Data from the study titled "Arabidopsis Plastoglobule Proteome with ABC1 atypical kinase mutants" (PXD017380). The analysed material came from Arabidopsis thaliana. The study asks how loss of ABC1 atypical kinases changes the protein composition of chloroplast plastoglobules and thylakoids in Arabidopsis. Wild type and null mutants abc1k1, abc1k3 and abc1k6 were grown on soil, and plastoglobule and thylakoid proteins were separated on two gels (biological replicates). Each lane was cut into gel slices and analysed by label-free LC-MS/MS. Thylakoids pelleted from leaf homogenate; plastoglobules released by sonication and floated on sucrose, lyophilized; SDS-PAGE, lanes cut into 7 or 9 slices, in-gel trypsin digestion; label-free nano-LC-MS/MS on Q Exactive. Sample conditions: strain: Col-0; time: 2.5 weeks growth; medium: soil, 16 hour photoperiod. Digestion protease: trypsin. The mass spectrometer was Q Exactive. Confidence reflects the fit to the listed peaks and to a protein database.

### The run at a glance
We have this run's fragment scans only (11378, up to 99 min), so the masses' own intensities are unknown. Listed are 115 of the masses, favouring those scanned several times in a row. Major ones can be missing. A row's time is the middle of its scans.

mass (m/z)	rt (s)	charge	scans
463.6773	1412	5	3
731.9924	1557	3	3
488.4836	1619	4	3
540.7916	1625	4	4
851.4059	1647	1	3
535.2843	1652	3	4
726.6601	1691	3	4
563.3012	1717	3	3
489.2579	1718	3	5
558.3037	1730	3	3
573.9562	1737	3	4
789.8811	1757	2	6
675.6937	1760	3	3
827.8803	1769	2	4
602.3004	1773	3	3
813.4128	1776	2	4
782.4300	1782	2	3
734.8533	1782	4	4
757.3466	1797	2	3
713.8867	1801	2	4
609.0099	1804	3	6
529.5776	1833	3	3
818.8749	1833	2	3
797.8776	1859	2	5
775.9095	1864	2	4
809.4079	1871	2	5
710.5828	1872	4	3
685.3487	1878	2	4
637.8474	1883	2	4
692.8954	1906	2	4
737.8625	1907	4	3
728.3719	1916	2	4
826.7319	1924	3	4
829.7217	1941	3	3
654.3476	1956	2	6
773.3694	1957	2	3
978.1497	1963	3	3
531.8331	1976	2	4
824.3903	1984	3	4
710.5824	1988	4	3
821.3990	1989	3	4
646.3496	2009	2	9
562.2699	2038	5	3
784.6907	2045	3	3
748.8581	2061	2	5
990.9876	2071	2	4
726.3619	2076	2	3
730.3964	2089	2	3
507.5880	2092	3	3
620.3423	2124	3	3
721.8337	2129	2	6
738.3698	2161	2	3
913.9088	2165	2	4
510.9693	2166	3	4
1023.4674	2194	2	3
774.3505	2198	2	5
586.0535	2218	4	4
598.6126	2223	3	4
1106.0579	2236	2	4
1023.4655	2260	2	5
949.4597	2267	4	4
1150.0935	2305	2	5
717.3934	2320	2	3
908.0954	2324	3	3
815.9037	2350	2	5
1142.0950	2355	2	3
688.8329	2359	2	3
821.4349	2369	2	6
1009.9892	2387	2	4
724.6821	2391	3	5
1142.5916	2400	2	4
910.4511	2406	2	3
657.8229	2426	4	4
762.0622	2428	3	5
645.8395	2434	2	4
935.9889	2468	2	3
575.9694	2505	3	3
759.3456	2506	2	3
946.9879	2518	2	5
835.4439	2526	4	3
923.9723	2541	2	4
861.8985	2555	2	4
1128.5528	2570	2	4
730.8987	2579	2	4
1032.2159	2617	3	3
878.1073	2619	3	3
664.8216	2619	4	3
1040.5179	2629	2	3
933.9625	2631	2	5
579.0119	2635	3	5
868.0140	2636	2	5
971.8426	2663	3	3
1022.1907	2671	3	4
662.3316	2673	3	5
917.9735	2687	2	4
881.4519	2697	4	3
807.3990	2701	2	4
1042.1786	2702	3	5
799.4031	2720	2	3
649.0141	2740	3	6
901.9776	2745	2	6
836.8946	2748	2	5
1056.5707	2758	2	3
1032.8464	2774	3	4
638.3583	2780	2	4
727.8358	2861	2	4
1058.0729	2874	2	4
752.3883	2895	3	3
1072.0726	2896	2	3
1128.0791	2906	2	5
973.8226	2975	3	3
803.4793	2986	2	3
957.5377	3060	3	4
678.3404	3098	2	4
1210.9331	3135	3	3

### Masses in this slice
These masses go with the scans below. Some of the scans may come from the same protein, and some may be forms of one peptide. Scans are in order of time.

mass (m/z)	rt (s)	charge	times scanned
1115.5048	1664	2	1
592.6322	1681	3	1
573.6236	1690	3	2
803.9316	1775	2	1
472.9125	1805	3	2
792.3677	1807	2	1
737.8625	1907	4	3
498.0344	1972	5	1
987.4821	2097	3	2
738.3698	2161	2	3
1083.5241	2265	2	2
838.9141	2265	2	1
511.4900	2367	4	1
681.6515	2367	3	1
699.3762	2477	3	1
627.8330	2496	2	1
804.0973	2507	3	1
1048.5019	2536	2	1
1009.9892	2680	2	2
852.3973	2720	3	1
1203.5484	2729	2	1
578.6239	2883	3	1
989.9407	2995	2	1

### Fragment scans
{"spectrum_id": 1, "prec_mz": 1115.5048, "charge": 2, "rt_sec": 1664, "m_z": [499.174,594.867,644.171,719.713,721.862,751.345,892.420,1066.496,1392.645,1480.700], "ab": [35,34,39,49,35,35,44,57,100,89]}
Fragment matches: y9 = 892.420, y11 +SS = 1066.496, y15 = 1392.645, b7 = 751.345
Best hit: [Gln->pyro-Glu]-QSVNPNQSGPTASSSTGTGEGQR, possible

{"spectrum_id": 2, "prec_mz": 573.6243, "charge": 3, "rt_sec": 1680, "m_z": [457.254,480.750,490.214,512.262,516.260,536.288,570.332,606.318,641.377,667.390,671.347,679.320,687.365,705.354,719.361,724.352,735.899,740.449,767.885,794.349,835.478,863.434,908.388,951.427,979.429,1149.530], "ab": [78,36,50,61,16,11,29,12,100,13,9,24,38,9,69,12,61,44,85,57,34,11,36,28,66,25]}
Fragment matches: y5 = 457.254, y6 +L = 570.332, y7 +A = 641.377, y8 +V = 740.449, b6 = 516.260, b7 +Y = 679.320, b8 +D = 794.349, b9 +N = 908.388, b10 +A = 979.429, b10(2+) = 490.214, b12 +VA = 1149.530, y11-NH3(2+) = 512.262, b14-H2O(2+) = 671.347
Best hit: RGGSTGYDNAVALPAGGR, probable

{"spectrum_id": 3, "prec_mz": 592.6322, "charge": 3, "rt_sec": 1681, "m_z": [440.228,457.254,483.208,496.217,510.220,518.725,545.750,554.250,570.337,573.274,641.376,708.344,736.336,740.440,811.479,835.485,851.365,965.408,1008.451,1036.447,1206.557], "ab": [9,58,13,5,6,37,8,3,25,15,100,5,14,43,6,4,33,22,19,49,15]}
Relative to scan 2, this peptide measures about 57.02 Da heavier. Recurring here: scan 2's y5, y6, y7 and y8. Shifted by that mass: scan 2's b6 to 573.274 (b7 here), b7 to 736.336 (b8 here), b8 to 851.365 (b9 here), b9 to 965.408 (b10 here), b10 to 1036.447 (b11 here).
Fragment matches: y5 = 457.254, y6 +L = 570.337, y7 +A = 641.376, y8 +V = 740.440, y9 +A = 811.479, b7 = 573.274, b8 +Y = 736.336, b9 +D = 851.365, b10 +N = 965.408, b10(2+) = 483.208, b11 +A = 1036.447, b11(2+) = 518.725, b13 +VA = 1206.557, y5-NH3 = 440.228, a8 = 708.344, a11 = 1008.451
Best hit: GRGGSTGYDNAVALPAGGR, probable

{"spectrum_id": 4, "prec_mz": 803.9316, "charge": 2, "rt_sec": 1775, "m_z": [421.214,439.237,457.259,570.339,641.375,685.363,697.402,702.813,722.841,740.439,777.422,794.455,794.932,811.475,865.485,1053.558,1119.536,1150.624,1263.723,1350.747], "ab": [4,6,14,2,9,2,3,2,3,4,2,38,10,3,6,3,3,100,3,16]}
Fragment matches: y6 = 697.402, y7 +P = 794.455, y8 +A = 865.485, y10 +ST = 1053.558, y11 +P = 1150.624, y12 +L = 1263.723, y13 +S = 1350.747, y7-NH3 = 777.422, b4-H2O = 439.237, p-H2O(2+) = 794.932
Best hit: QQSLPSTAPPPQSLR, confident

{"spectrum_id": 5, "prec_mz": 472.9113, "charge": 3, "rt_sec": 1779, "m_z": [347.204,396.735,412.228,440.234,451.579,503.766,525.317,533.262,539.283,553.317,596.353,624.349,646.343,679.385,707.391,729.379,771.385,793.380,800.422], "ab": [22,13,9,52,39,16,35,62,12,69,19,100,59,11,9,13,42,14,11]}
Fragment matches: y5 = 533.262, y6 +I = 646.343, y7 +M[Oxidation] = 793.380, b5 = 553.317, b6 +A = 624.349, b7 +M[Oxidation] = 771.385, y7-CH4SO = 729.379, y8-CH4SO = 800.422, b7-CH4SO = 707.391, a5 = 525.317, a6 = 596.353, p-CH4SO(3+) = 451.579
Best hit: DRPAIAM[Oxidation]IADAEK, probable

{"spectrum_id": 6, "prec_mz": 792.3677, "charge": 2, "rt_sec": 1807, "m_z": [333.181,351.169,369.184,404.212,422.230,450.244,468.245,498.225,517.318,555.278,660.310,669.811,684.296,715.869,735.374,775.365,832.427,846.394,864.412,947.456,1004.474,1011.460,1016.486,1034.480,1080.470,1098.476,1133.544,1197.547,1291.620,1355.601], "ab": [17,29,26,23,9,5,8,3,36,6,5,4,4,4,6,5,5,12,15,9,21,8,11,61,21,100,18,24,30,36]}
Fragment matches: y3 +GEK = 333.181, y4 +A = 404.212, y6 +W[Dioxidation]L = 735.374, y7 +E = 864.412, y8 +M[Oxidation] = 1011.460, y9 +S = 1098.476, y10 +V = 1197.547, y12 +GT = 1355.601, y7-H2O = 846.394, y9-CH4SO = 1034.480, y9-H2O = 1080.470, y10-CH4SO = 1133.544, y12-CH4SO = 1291.620, b4-H2O = 369.184, b5-H2O = 468.245, b6-H2O = 555.278
Best hit: EVGTVSM[Oxidation]EW[Dioxidation]LAGEK, probable

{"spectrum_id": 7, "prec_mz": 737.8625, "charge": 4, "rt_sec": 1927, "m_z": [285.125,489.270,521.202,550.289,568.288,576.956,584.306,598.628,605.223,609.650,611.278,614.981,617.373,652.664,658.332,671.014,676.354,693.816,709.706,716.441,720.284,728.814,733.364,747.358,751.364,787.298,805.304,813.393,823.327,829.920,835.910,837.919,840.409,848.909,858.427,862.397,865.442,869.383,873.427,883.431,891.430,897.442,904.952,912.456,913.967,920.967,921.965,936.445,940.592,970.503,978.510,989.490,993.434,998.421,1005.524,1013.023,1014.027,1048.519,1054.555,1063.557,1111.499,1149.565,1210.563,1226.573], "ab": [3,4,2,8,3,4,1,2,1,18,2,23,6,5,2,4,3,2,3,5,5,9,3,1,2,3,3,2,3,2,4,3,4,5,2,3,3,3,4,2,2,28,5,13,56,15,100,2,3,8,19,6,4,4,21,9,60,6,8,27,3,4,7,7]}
Fragment matches: y4 = 489.270, y5 +K = 617.373, y6 +V = 716.441, y15(2+) = 829.920, y16(2+) +A = 865.442, y17(2+) +P[Oxidation] = 921.965, y17(3+) = 614.981, y18(2+) +L = 978.510, y18(3+) = 652.664, y19(2+) +A = 1014.027, y19(3+) = 676.354, y20(2+) +V = 1063.557, b9 = 823.327, b11 +VA = 993.434, y19-NH3(2+) = 1005.524, y20-H2O(2+) = 1054.555, b4-H2O = 285.125, b9-H2O = 805.304, p-H2O(4+) = 733.364
Best hit: GGSTGYDNAVALP[Oxidation]AGGRGDEEELVKENVK, unlikely

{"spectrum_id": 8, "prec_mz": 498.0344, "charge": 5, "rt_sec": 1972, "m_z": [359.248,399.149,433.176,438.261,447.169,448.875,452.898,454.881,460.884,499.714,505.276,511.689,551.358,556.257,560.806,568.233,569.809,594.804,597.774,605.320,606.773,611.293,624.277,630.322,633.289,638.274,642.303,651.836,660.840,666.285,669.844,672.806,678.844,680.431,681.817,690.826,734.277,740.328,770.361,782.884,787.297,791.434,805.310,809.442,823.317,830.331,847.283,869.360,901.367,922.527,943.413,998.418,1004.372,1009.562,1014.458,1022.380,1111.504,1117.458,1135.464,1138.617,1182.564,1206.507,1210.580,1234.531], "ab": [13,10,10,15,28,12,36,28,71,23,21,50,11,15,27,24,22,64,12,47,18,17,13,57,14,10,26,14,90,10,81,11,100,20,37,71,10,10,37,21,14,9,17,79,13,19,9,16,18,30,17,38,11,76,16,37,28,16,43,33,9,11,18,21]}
Fragment matches: nothing assigned
Best hit: unassigned

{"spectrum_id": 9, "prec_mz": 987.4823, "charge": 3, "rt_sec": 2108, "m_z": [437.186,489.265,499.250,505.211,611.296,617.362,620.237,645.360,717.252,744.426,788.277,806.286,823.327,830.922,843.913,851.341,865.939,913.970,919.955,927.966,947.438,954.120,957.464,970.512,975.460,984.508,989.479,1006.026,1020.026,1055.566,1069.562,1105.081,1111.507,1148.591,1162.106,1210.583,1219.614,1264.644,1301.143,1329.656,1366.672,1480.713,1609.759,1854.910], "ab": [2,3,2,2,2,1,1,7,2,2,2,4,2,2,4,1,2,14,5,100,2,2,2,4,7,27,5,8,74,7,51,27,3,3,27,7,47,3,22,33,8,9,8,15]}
Fragment matches: y4 = 489.265, y5 +K[Formyl] = 645.360, y6 +V = 744.426, y15(2+) = 843.913, y17 +PA = 1854.910, y17(2+) = 927.966, y18(2+) +L = 984.508, y19(2+) +A = 1020.026, y20(2+) +V = 1069.562, y21(2+) +A = 1105.081, y22(2+) +N = 1162.106, y23(2+) +D = 1219.614, y24(2+) +Y = 1301.143, y25(2+) +G = 1329.656, b9 = 823.327, b7-H2O = 620.237, p(2+) = 1480.713, int VK[Formyl]EN = 499.250
Best hit: GGSTGYDNAVALPAGGRGDEEELVK[Formyl]ENVK, unlikely or GGSTGYDNAVALPAGGRGDEEELVKENVK[Formyl], unlikely

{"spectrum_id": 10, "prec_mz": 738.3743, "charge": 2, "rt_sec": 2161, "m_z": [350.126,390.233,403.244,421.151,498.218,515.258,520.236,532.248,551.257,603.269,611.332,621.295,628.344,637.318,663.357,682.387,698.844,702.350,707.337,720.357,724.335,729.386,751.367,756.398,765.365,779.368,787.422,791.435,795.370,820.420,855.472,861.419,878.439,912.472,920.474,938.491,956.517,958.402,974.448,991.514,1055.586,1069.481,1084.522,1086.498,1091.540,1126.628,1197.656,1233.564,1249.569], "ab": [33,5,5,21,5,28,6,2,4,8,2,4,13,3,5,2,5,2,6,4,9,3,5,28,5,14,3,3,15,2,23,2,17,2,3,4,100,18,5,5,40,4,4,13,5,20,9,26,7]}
Fragment matches: y5 = 515.258, y6 +L = 628.344, y7 +Q = 756.398, y8 +V = 855.472, y9 +T = 956.517, y10 +V = 1055.586, y11 +A = 1126.628, y12 +A = 1197.656, b5 = 520.236, b6 +T = 621.295, b7 +V = 720.357, y9-H2O = 938.491, b6-H2O = 603.269, b7-H2O = 702.350, p-H2O(2+) = 729.386
Best hit: DYAAVTVQLPGGER, probable

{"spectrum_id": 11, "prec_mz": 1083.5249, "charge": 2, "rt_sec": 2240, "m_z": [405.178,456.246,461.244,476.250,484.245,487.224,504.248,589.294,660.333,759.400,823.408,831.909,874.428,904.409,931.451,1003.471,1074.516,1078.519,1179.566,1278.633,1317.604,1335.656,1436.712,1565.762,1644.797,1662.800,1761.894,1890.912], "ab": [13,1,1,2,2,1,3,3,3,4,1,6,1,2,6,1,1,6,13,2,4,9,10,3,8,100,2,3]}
Fragment matches: y6 = 589.294, y7 +A = 660.333, y8 +V = 759.400, y9 +D = 874.428, y10 +G = 931.451, y11 +F = 1078.519, y12 +T = 1179.566, y13 +V = 1278.633, y14 +G = 1335.656, y15 +T = 1436.712, y16 +E = 1565.762, y17 +P = 1662.800, y17(2+) = 831.909, y19 +EV = 1890.912, b3 +FQE = 405.178, b4 +V = 504.248, y17-H2O = 1644.797, b4-NH3 = 487.224, a4 = 476.250, p-H2O(2+) = 1074.516, int PETGV = 484.245
Best hit: FQEVPETGVTFGDVAGADQAK, confident

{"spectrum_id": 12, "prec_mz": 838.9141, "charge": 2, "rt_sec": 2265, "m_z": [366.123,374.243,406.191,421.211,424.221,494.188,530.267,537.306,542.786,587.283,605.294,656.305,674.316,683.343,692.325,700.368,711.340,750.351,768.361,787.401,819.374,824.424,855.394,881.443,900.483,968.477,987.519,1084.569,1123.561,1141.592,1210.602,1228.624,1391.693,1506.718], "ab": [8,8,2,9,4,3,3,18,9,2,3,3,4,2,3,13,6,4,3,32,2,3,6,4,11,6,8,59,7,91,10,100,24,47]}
Fragment matches: y3 +INK = 374.243, y4 +Y = 537.306, y5 +Y = 700.368, y6 +S = 787.401, y7 +L = 900.483, y8 +S = 987.519, y9 +P = 1084.569, y9(2+) = 542.786, y10 +G = 1141.592, y11 +S = 1228.624, y12 +Y = 1391.693, y13 +D = 1506.718, y5-NH3 = 683.343, y11-H2O = 1210.602, int PSLSYY = 711.340
Best hit: AVDYSGPSLSYYINK, confident

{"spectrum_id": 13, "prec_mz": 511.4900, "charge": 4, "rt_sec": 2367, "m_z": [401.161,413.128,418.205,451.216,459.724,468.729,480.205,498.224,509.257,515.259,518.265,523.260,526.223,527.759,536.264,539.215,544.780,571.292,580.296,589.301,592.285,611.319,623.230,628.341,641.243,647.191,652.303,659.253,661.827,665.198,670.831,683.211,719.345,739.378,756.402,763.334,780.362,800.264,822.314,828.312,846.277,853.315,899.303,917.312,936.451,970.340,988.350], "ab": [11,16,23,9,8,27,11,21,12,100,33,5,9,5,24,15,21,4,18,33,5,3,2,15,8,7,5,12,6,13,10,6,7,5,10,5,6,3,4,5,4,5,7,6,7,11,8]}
Fragment matches: y4 = 418.205, y5 +P = 515.259, y6 +L = 628.341, y7 +Q = 756.402, b6 = 683.211, b7 +Y = 846.277, b8 +A = 917.312, b9 +A = 988.350, y6-NH3 = 611.319, y7-NH3 = 739.378, b6-H2O = 665.198, b8-H2O = 899.303, b9-H2O = 970.340
Best hit: EEDGIDYAAVTVQLPGGER + an aluminium ion in place of three protons (+23.958 Da) (site open), possible

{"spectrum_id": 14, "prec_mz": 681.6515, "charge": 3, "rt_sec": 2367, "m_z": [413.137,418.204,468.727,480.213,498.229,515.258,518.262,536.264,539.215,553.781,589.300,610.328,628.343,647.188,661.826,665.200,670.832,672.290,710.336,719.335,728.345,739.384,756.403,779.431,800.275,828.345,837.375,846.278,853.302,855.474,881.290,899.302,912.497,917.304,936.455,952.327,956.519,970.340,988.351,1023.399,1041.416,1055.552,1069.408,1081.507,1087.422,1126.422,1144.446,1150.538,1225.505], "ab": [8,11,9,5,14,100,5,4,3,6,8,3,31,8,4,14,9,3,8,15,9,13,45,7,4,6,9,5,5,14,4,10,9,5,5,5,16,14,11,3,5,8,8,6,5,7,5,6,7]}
Relative to scan 10, the neutral mass is about 567.20 Da heavier. Shared peaks include that scan's y5, y6, y7, y8 and y9. Moved by the same mass: that scan's b5 to 1087.422 (b10 here).
Fragment matches: y4 = 418.204, y5 +P = 515.258, y6 +L = 628.343, y7 +Q = 756.403, y8 +V = 855.474, y9 +T = 956.519, b7 = 846.278, b8 +A = 917.304, b9 +A = 988.351, b10 +V = 1087.422, y5-NH3 = 498.229, y6-H2O = 610.328, y7-NH3 = 739.384, y18-H2O(2+) = 936.455, b6-H2O = 665.200, b8-H2O = 899.302, b9-H2O = 970.340, b10-H2O = 1069.408
Best hit: EEDGIDYAAVTVQLPGGER, carrying an aluminium ion in place of three protons (+23.958 Da) at an undetermined site, probable

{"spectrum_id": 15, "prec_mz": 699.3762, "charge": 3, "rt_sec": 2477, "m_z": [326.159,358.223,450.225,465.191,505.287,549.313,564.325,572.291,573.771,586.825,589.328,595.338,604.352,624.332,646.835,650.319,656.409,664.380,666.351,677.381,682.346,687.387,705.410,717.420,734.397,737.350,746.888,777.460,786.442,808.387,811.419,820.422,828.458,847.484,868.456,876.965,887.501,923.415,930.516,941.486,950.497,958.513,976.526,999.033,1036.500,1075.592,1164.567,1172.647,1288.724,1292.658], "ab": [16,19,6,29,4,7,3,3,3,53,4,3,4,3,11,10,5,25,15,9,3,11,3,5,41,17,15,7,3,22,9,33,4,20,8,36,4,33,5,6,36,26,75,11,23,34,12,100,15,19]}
Fragment matches: y4 = 465.191, y6 +GK = 650.319, y7 +S = 737.350, y8 +A = 808.387, y9 +D = 923.415, y10 +L = 1036.500, y11 +Q = 1164.567, y12 +K = 1292.658, y12(2+) = 646.835, y14(2+) +TV = 746.888, y15(2+) +F = 820.422, y16(2+) +L = 876.965, y17(2+) +F = 950.497, y18(2+) +P = 999.033, y18(3+) = 666.351, b5 = 604.352, b6 +T = 705.410, b11 = 1288.724, y11-H2O(2+) = 573.771, y15-H2O(2+) = 811.419, y16-NH3(2+) = 868.456, y17-H2O(2+) = 941.486, b6-H2O = 687.387
Best hit: VPFLFTVKQLDASGKPDSF, confident

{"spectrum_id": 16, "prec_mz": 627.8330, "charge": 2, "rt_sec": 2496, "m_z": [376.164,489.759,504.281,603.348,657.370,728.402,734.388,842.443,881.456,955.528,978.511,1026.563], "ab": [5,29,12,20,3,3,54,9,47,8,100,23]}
Fragment matches: y4 = 504.281, y5 +V = 603.348, y6 +M = 734.388, y7 +F = 881.456, y8 +P = 978.511, y8(2+) = 489.759
Best hit: IYPFMVELSR, confident

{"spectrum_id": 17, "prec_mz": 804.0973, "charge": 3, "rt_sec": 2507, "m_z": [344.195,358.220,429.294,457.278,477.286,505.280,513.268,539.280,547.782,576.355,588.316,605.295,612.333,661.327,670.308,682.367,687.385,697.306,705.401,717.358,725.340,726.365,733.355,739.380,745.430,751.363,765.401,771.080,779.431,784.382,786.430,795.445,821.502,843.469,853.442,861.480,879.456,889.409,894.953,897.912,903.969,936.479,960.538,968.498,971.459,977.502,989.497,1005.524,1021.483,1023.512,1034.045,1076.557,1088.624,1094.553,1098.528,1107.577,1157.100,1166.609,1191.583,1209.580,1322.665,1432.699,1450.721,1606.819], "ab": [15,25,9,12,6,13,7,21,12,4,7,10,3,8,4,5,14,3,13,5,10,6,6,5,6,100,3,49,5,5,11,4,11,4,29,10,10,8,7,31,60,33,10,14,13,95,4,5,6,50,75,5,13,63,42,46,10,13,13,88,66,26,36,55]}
Compared with scan 15, the neutral mass is about 314.16 Da heavier. Recurring here: that scan's b6. Shifted by that mass, divided by the ion's charge: that scan's y12 to 1606.819 (y15 here), y14(2+) to 903.969 (y17(2+) here), y15(2+) to 977.502 (y18(2+) here), y16(2+) to 1034.045 (y19(2+) here), y17(2+) to 1107.577 (y20(2+) here).
Fragment matches: y5 = 539.280, y7 +PD = 751.363, y8 +K = 879.456, y9 +G = 936.479, y10 +S = 1023.512, y11 +A = 1094.553, y11(2+) = 547.782, y12 +D = 1209.580, y12(2+) = 605.295, y13 +L = 1322.665, y14 +Q = 1450.721, y15 +K[Formyl] = 1606.819, y16(2+) +V = 853.442, y17(2+) +T = 903.969, y18(2+) +F = 977.502, y19(2+) +L = 1034.045, y20(2+) +F = 1107.577, b3 +VPF = 344.195, b4 +L = 457.278, b6 +FT = 705.401, b9 +VK[Formyl]Q = 1088.624, y7-H2O = 733.355, y11-H2O = 1076.557, y12-H2O = 1191.583, y14-H2O = 1432.699, y14-NH3(2+) = 717.358, y17-H2O(2+) = 894.953, y18-H2O(2+) = 968.498, b6-H2O = 687.385, int PFLF = 505.280, int K[Formyl]QLD = 513.268
Best hit: VPFLFTVK[Formyl]QLDASGKPDSFTGK, probable

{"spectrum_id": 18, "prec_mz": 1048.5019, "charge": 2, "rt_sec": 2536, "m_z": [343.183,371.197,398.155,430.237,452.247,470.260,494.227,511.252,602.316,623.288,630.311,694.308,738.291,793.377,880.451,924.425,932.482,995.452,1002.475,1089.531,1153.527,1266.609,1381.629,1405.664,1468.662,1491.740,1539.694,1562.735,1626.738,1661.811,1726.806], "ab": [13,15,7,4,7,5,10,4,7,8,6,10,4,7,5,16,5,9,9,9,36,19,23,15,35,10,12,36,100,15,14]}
Fragment matches: y4 = 494.227, y6 +AE = 694.308, y7 +V = 793.377, y8 +M = 924.425, y9 +A = 995.452, y11 +SA = 1153.527, y12 +I = 1266.609, y13 +D = 1381.629, y14 +S = 1468.662, y15 +A = 1539.694, y16 +S = 1626.738, b4 = 371.197, b5 +V = 470.260, y6-CH4SO = 630.311, y11-CH4SO = 1089.531, y16-CH4SO = 1562.735, y17-CH4SO = 1661.811, b5-H2O = 452.247
Best hit: EGAIVSASDISAAMVAEAEM[Oxidation]K, confident

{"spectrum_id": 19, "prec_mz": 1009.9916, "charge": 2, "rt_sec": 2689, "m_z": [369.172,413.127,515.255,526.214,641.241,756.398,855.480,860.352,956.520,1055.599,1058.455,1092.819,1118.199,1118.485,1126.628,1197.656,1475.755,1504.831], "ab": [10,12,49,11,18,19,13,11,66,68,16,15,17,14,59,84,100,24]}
Against scan 14, the neutral mass is about 23.96 Da lighter. Shared peaks include that scan's y5, y7, y8 and y9.
Fragment matches: y5 = 515.255, y7 +QL = 756.398, y8 +V = 855.480, y9 +T = 956.520, y10 +V = 1055.599, y11 +A = 1126.628, y12 +A = 1197.656, y14 +DY = 1475.755, b4-H2O = 413.127, b5-H2O = 526.214, b6-H2O = 641.241
Best hit: EEDGIDYAAVTVQLPGGER, probable

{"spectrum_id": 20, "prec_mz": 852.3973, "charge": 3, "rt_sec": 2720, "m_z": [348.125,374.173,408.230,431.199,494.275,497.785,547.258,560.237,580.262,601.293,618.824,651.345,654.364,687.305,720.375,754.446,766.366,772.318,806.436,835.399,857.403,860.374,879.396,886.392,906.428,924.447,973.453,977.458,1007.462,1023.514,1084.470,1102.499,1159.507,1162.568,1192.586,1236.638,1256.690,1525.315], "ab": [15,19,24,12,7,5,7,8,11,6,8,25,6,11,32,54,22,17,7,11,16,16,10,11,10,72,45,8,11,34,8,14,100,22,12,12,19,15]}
Fragment matches: y3 +NFK = 408.230, y6 +GSV = 651.345, y7 +D = 766.366, y9 +AS = 924.447, y10 +V = 1023.514, b7 = 860.374, b8 +I = 973.453, b9 +E = 1102.499, b10 +G = 1159.507, y8-H2O = 835.399, y9-H2O = 906.428, b9-H2O = 1084.470, int PFE = 374.173
Best hit: LTYTLDEIEGPFEVASDGSVNFK plus an aluminium ion in place of three protons (+23.958 Da), site not determined, possible

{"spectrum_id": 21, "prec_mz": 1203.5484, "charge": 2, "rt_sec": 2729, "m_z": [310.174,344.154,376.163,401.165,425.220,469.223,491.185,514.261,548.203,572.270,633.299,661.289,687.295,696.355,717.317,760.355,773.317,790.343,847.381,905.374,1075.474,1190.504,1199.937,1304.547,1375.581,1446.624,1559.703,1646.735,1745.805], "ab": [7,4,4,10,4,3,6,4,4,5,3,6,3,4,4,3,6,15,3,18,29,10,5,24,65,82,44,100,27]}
Fragment matches: nothing assigned
Best hit: unassigned

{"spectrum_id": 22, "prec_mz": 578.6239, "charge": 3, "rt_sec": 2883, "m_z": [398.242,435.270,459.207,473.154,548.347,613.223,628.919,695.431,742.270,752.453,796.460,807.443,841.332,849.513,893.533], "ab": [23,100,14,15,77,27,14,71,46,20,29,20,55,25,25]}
Fragment matches: y3 +FIR = 435.270, y4 +L = 548.347, y5 +F = 695.431, y6 +T = 796.460, y7 +P = 893.533, b5 = 613.223, b6 +E = 742.270, b7 +V = 841.332
Best hit: DM[Oxidation]NVIEVPTFLFIR plus an aluminium ion in place of three protons (+23.958 Da), site not determined, probable

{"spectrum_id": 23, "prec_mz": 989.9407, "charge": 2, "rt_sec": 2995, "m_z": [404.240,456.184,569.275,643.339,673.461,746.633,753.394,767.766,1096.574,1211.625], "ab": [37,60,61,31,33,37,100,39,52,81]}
Fragment matches: y5 = 456.184, y6 +L = 569.275, y8 +AL = 753.394, y11 +MLV = 1096.574, y12 +D = 1211.625
Best hit: DTSGDYEDMLVALLGHGDA, probable

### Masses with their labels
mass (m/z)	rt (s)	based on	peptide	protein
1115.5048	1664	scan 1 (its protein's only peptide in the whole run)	[Gln->pyro-Glu]-QSVNPNQSGPTASSSTGTGEGQR (uncertain)	Ubiquinone biosynthesis protein (Q9LMB3), if the peptide is right (rests on one peptide)
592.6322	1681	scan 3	GRGGSTGYDNAVALPAGGR	PSBO1 (or a close relative)
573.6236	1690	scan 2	RGGSTGYDNAVALPAGGR	PSBO1 (or a close relative)
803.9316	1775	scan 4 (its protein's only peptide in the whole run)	QQSLPSTAPPPQSLR	hypothetical protein (A0A178WN24) (rests on one peptide)
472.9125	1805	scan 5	DRPAIAM[Oxidation]IADAEK	CYSC1
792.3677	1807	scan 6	EVGTVSM[Oxidation]EW[Dioxidation]LAGEK	MPH1
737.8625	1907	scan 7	GGSTGYDNAVALP[Oxidation]AGGRGDEEELVKENVK (only a guess)	PSBO1, if the peptide is right
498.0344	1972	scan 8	unknown	-
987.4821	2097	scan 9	GGSTGYDNAVALPAGGRGDEEELVK[Formyl]ENVK (only a guess)	PSBO1, if the peptide is right
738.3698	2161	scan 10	DYAAVTVQLPGGER	PSBO1 (or a close relative)
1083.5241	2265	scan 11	FQEVPETGVTFGDVAGADQAK	FTSH5
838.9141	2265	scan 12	AVDYSGPSLSYYINK	MPH1
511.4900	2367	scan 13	EEDGIDYAAVTVQLPGGER with an aluminium ion in place of three protons (+23.958 Da); the site is not settled (only a guess)	PSBO1 (or a close relative), if the peptide is right
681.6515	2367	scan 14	EEDGIDYAAVTVQLPGGER with an aluminium ion in place of three protons (+23.958 Da) (unlocalised)	PSBO1 (or a close relative)
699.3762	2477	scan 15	VPFLFTVKQLDASGKPDSF	PSBO1
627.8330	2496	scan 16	IYPFMVELSR	CDSP32
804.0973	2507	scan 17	VPFLFTVK[Formyl]QLDASGKPDSFTGK	PSBO1
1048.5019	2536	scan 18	EGAIVSASDISAAMVAEAEM[Oxidation]K	CHLM
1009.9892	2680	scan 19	EEDGIDYAAVTVQLPGGER	PSBO1 (or a close relative)
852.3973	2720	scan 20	LTYTLDEIEGPFEVASDGSVNFK with an aluminium ion in place of three protons (+23.958 Da); the site is not settled (only a guess)	PSBO1, if the peptide is right
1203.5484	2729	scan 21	unknown	-
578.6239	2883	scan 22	DM[Oxidation]NVIEVPTFLFIR with an aluminium ion in place of three protons (+23.958 Da); the site is not settled	CDSP32
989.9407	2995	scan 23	DTSGDYEDMLVALLGHGDA	ANN2

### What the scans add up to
- Scans 2, 3, 10, 14, 15, 17 and 19: 6 peptides of Oxygen-evolving enhancer protein 1-1, chloroplastic (PSBO1, P23321). These scans cover residues 190-230 and 246-264 of its 332 residues. 4 of the peptides could also come from a close relative. Scans 7, 9, 13 and 20 may belong here too.
- Scans 6 and 12: 2 peptides of Protein MAINTENANCE OF PSII UNDER HIGH LIGHT 1 (MPH1, Q9FL44). These scans cover residues 56-69 and 159-173 of its 235 residues.
- Scans 16 and 22: 2 peptides of Thioredoxin-like protein CDSP32, chloroplastic (CDSP32, Q9SGS4). These scans cover residues 111-120 and 259-272 of its 302 residues.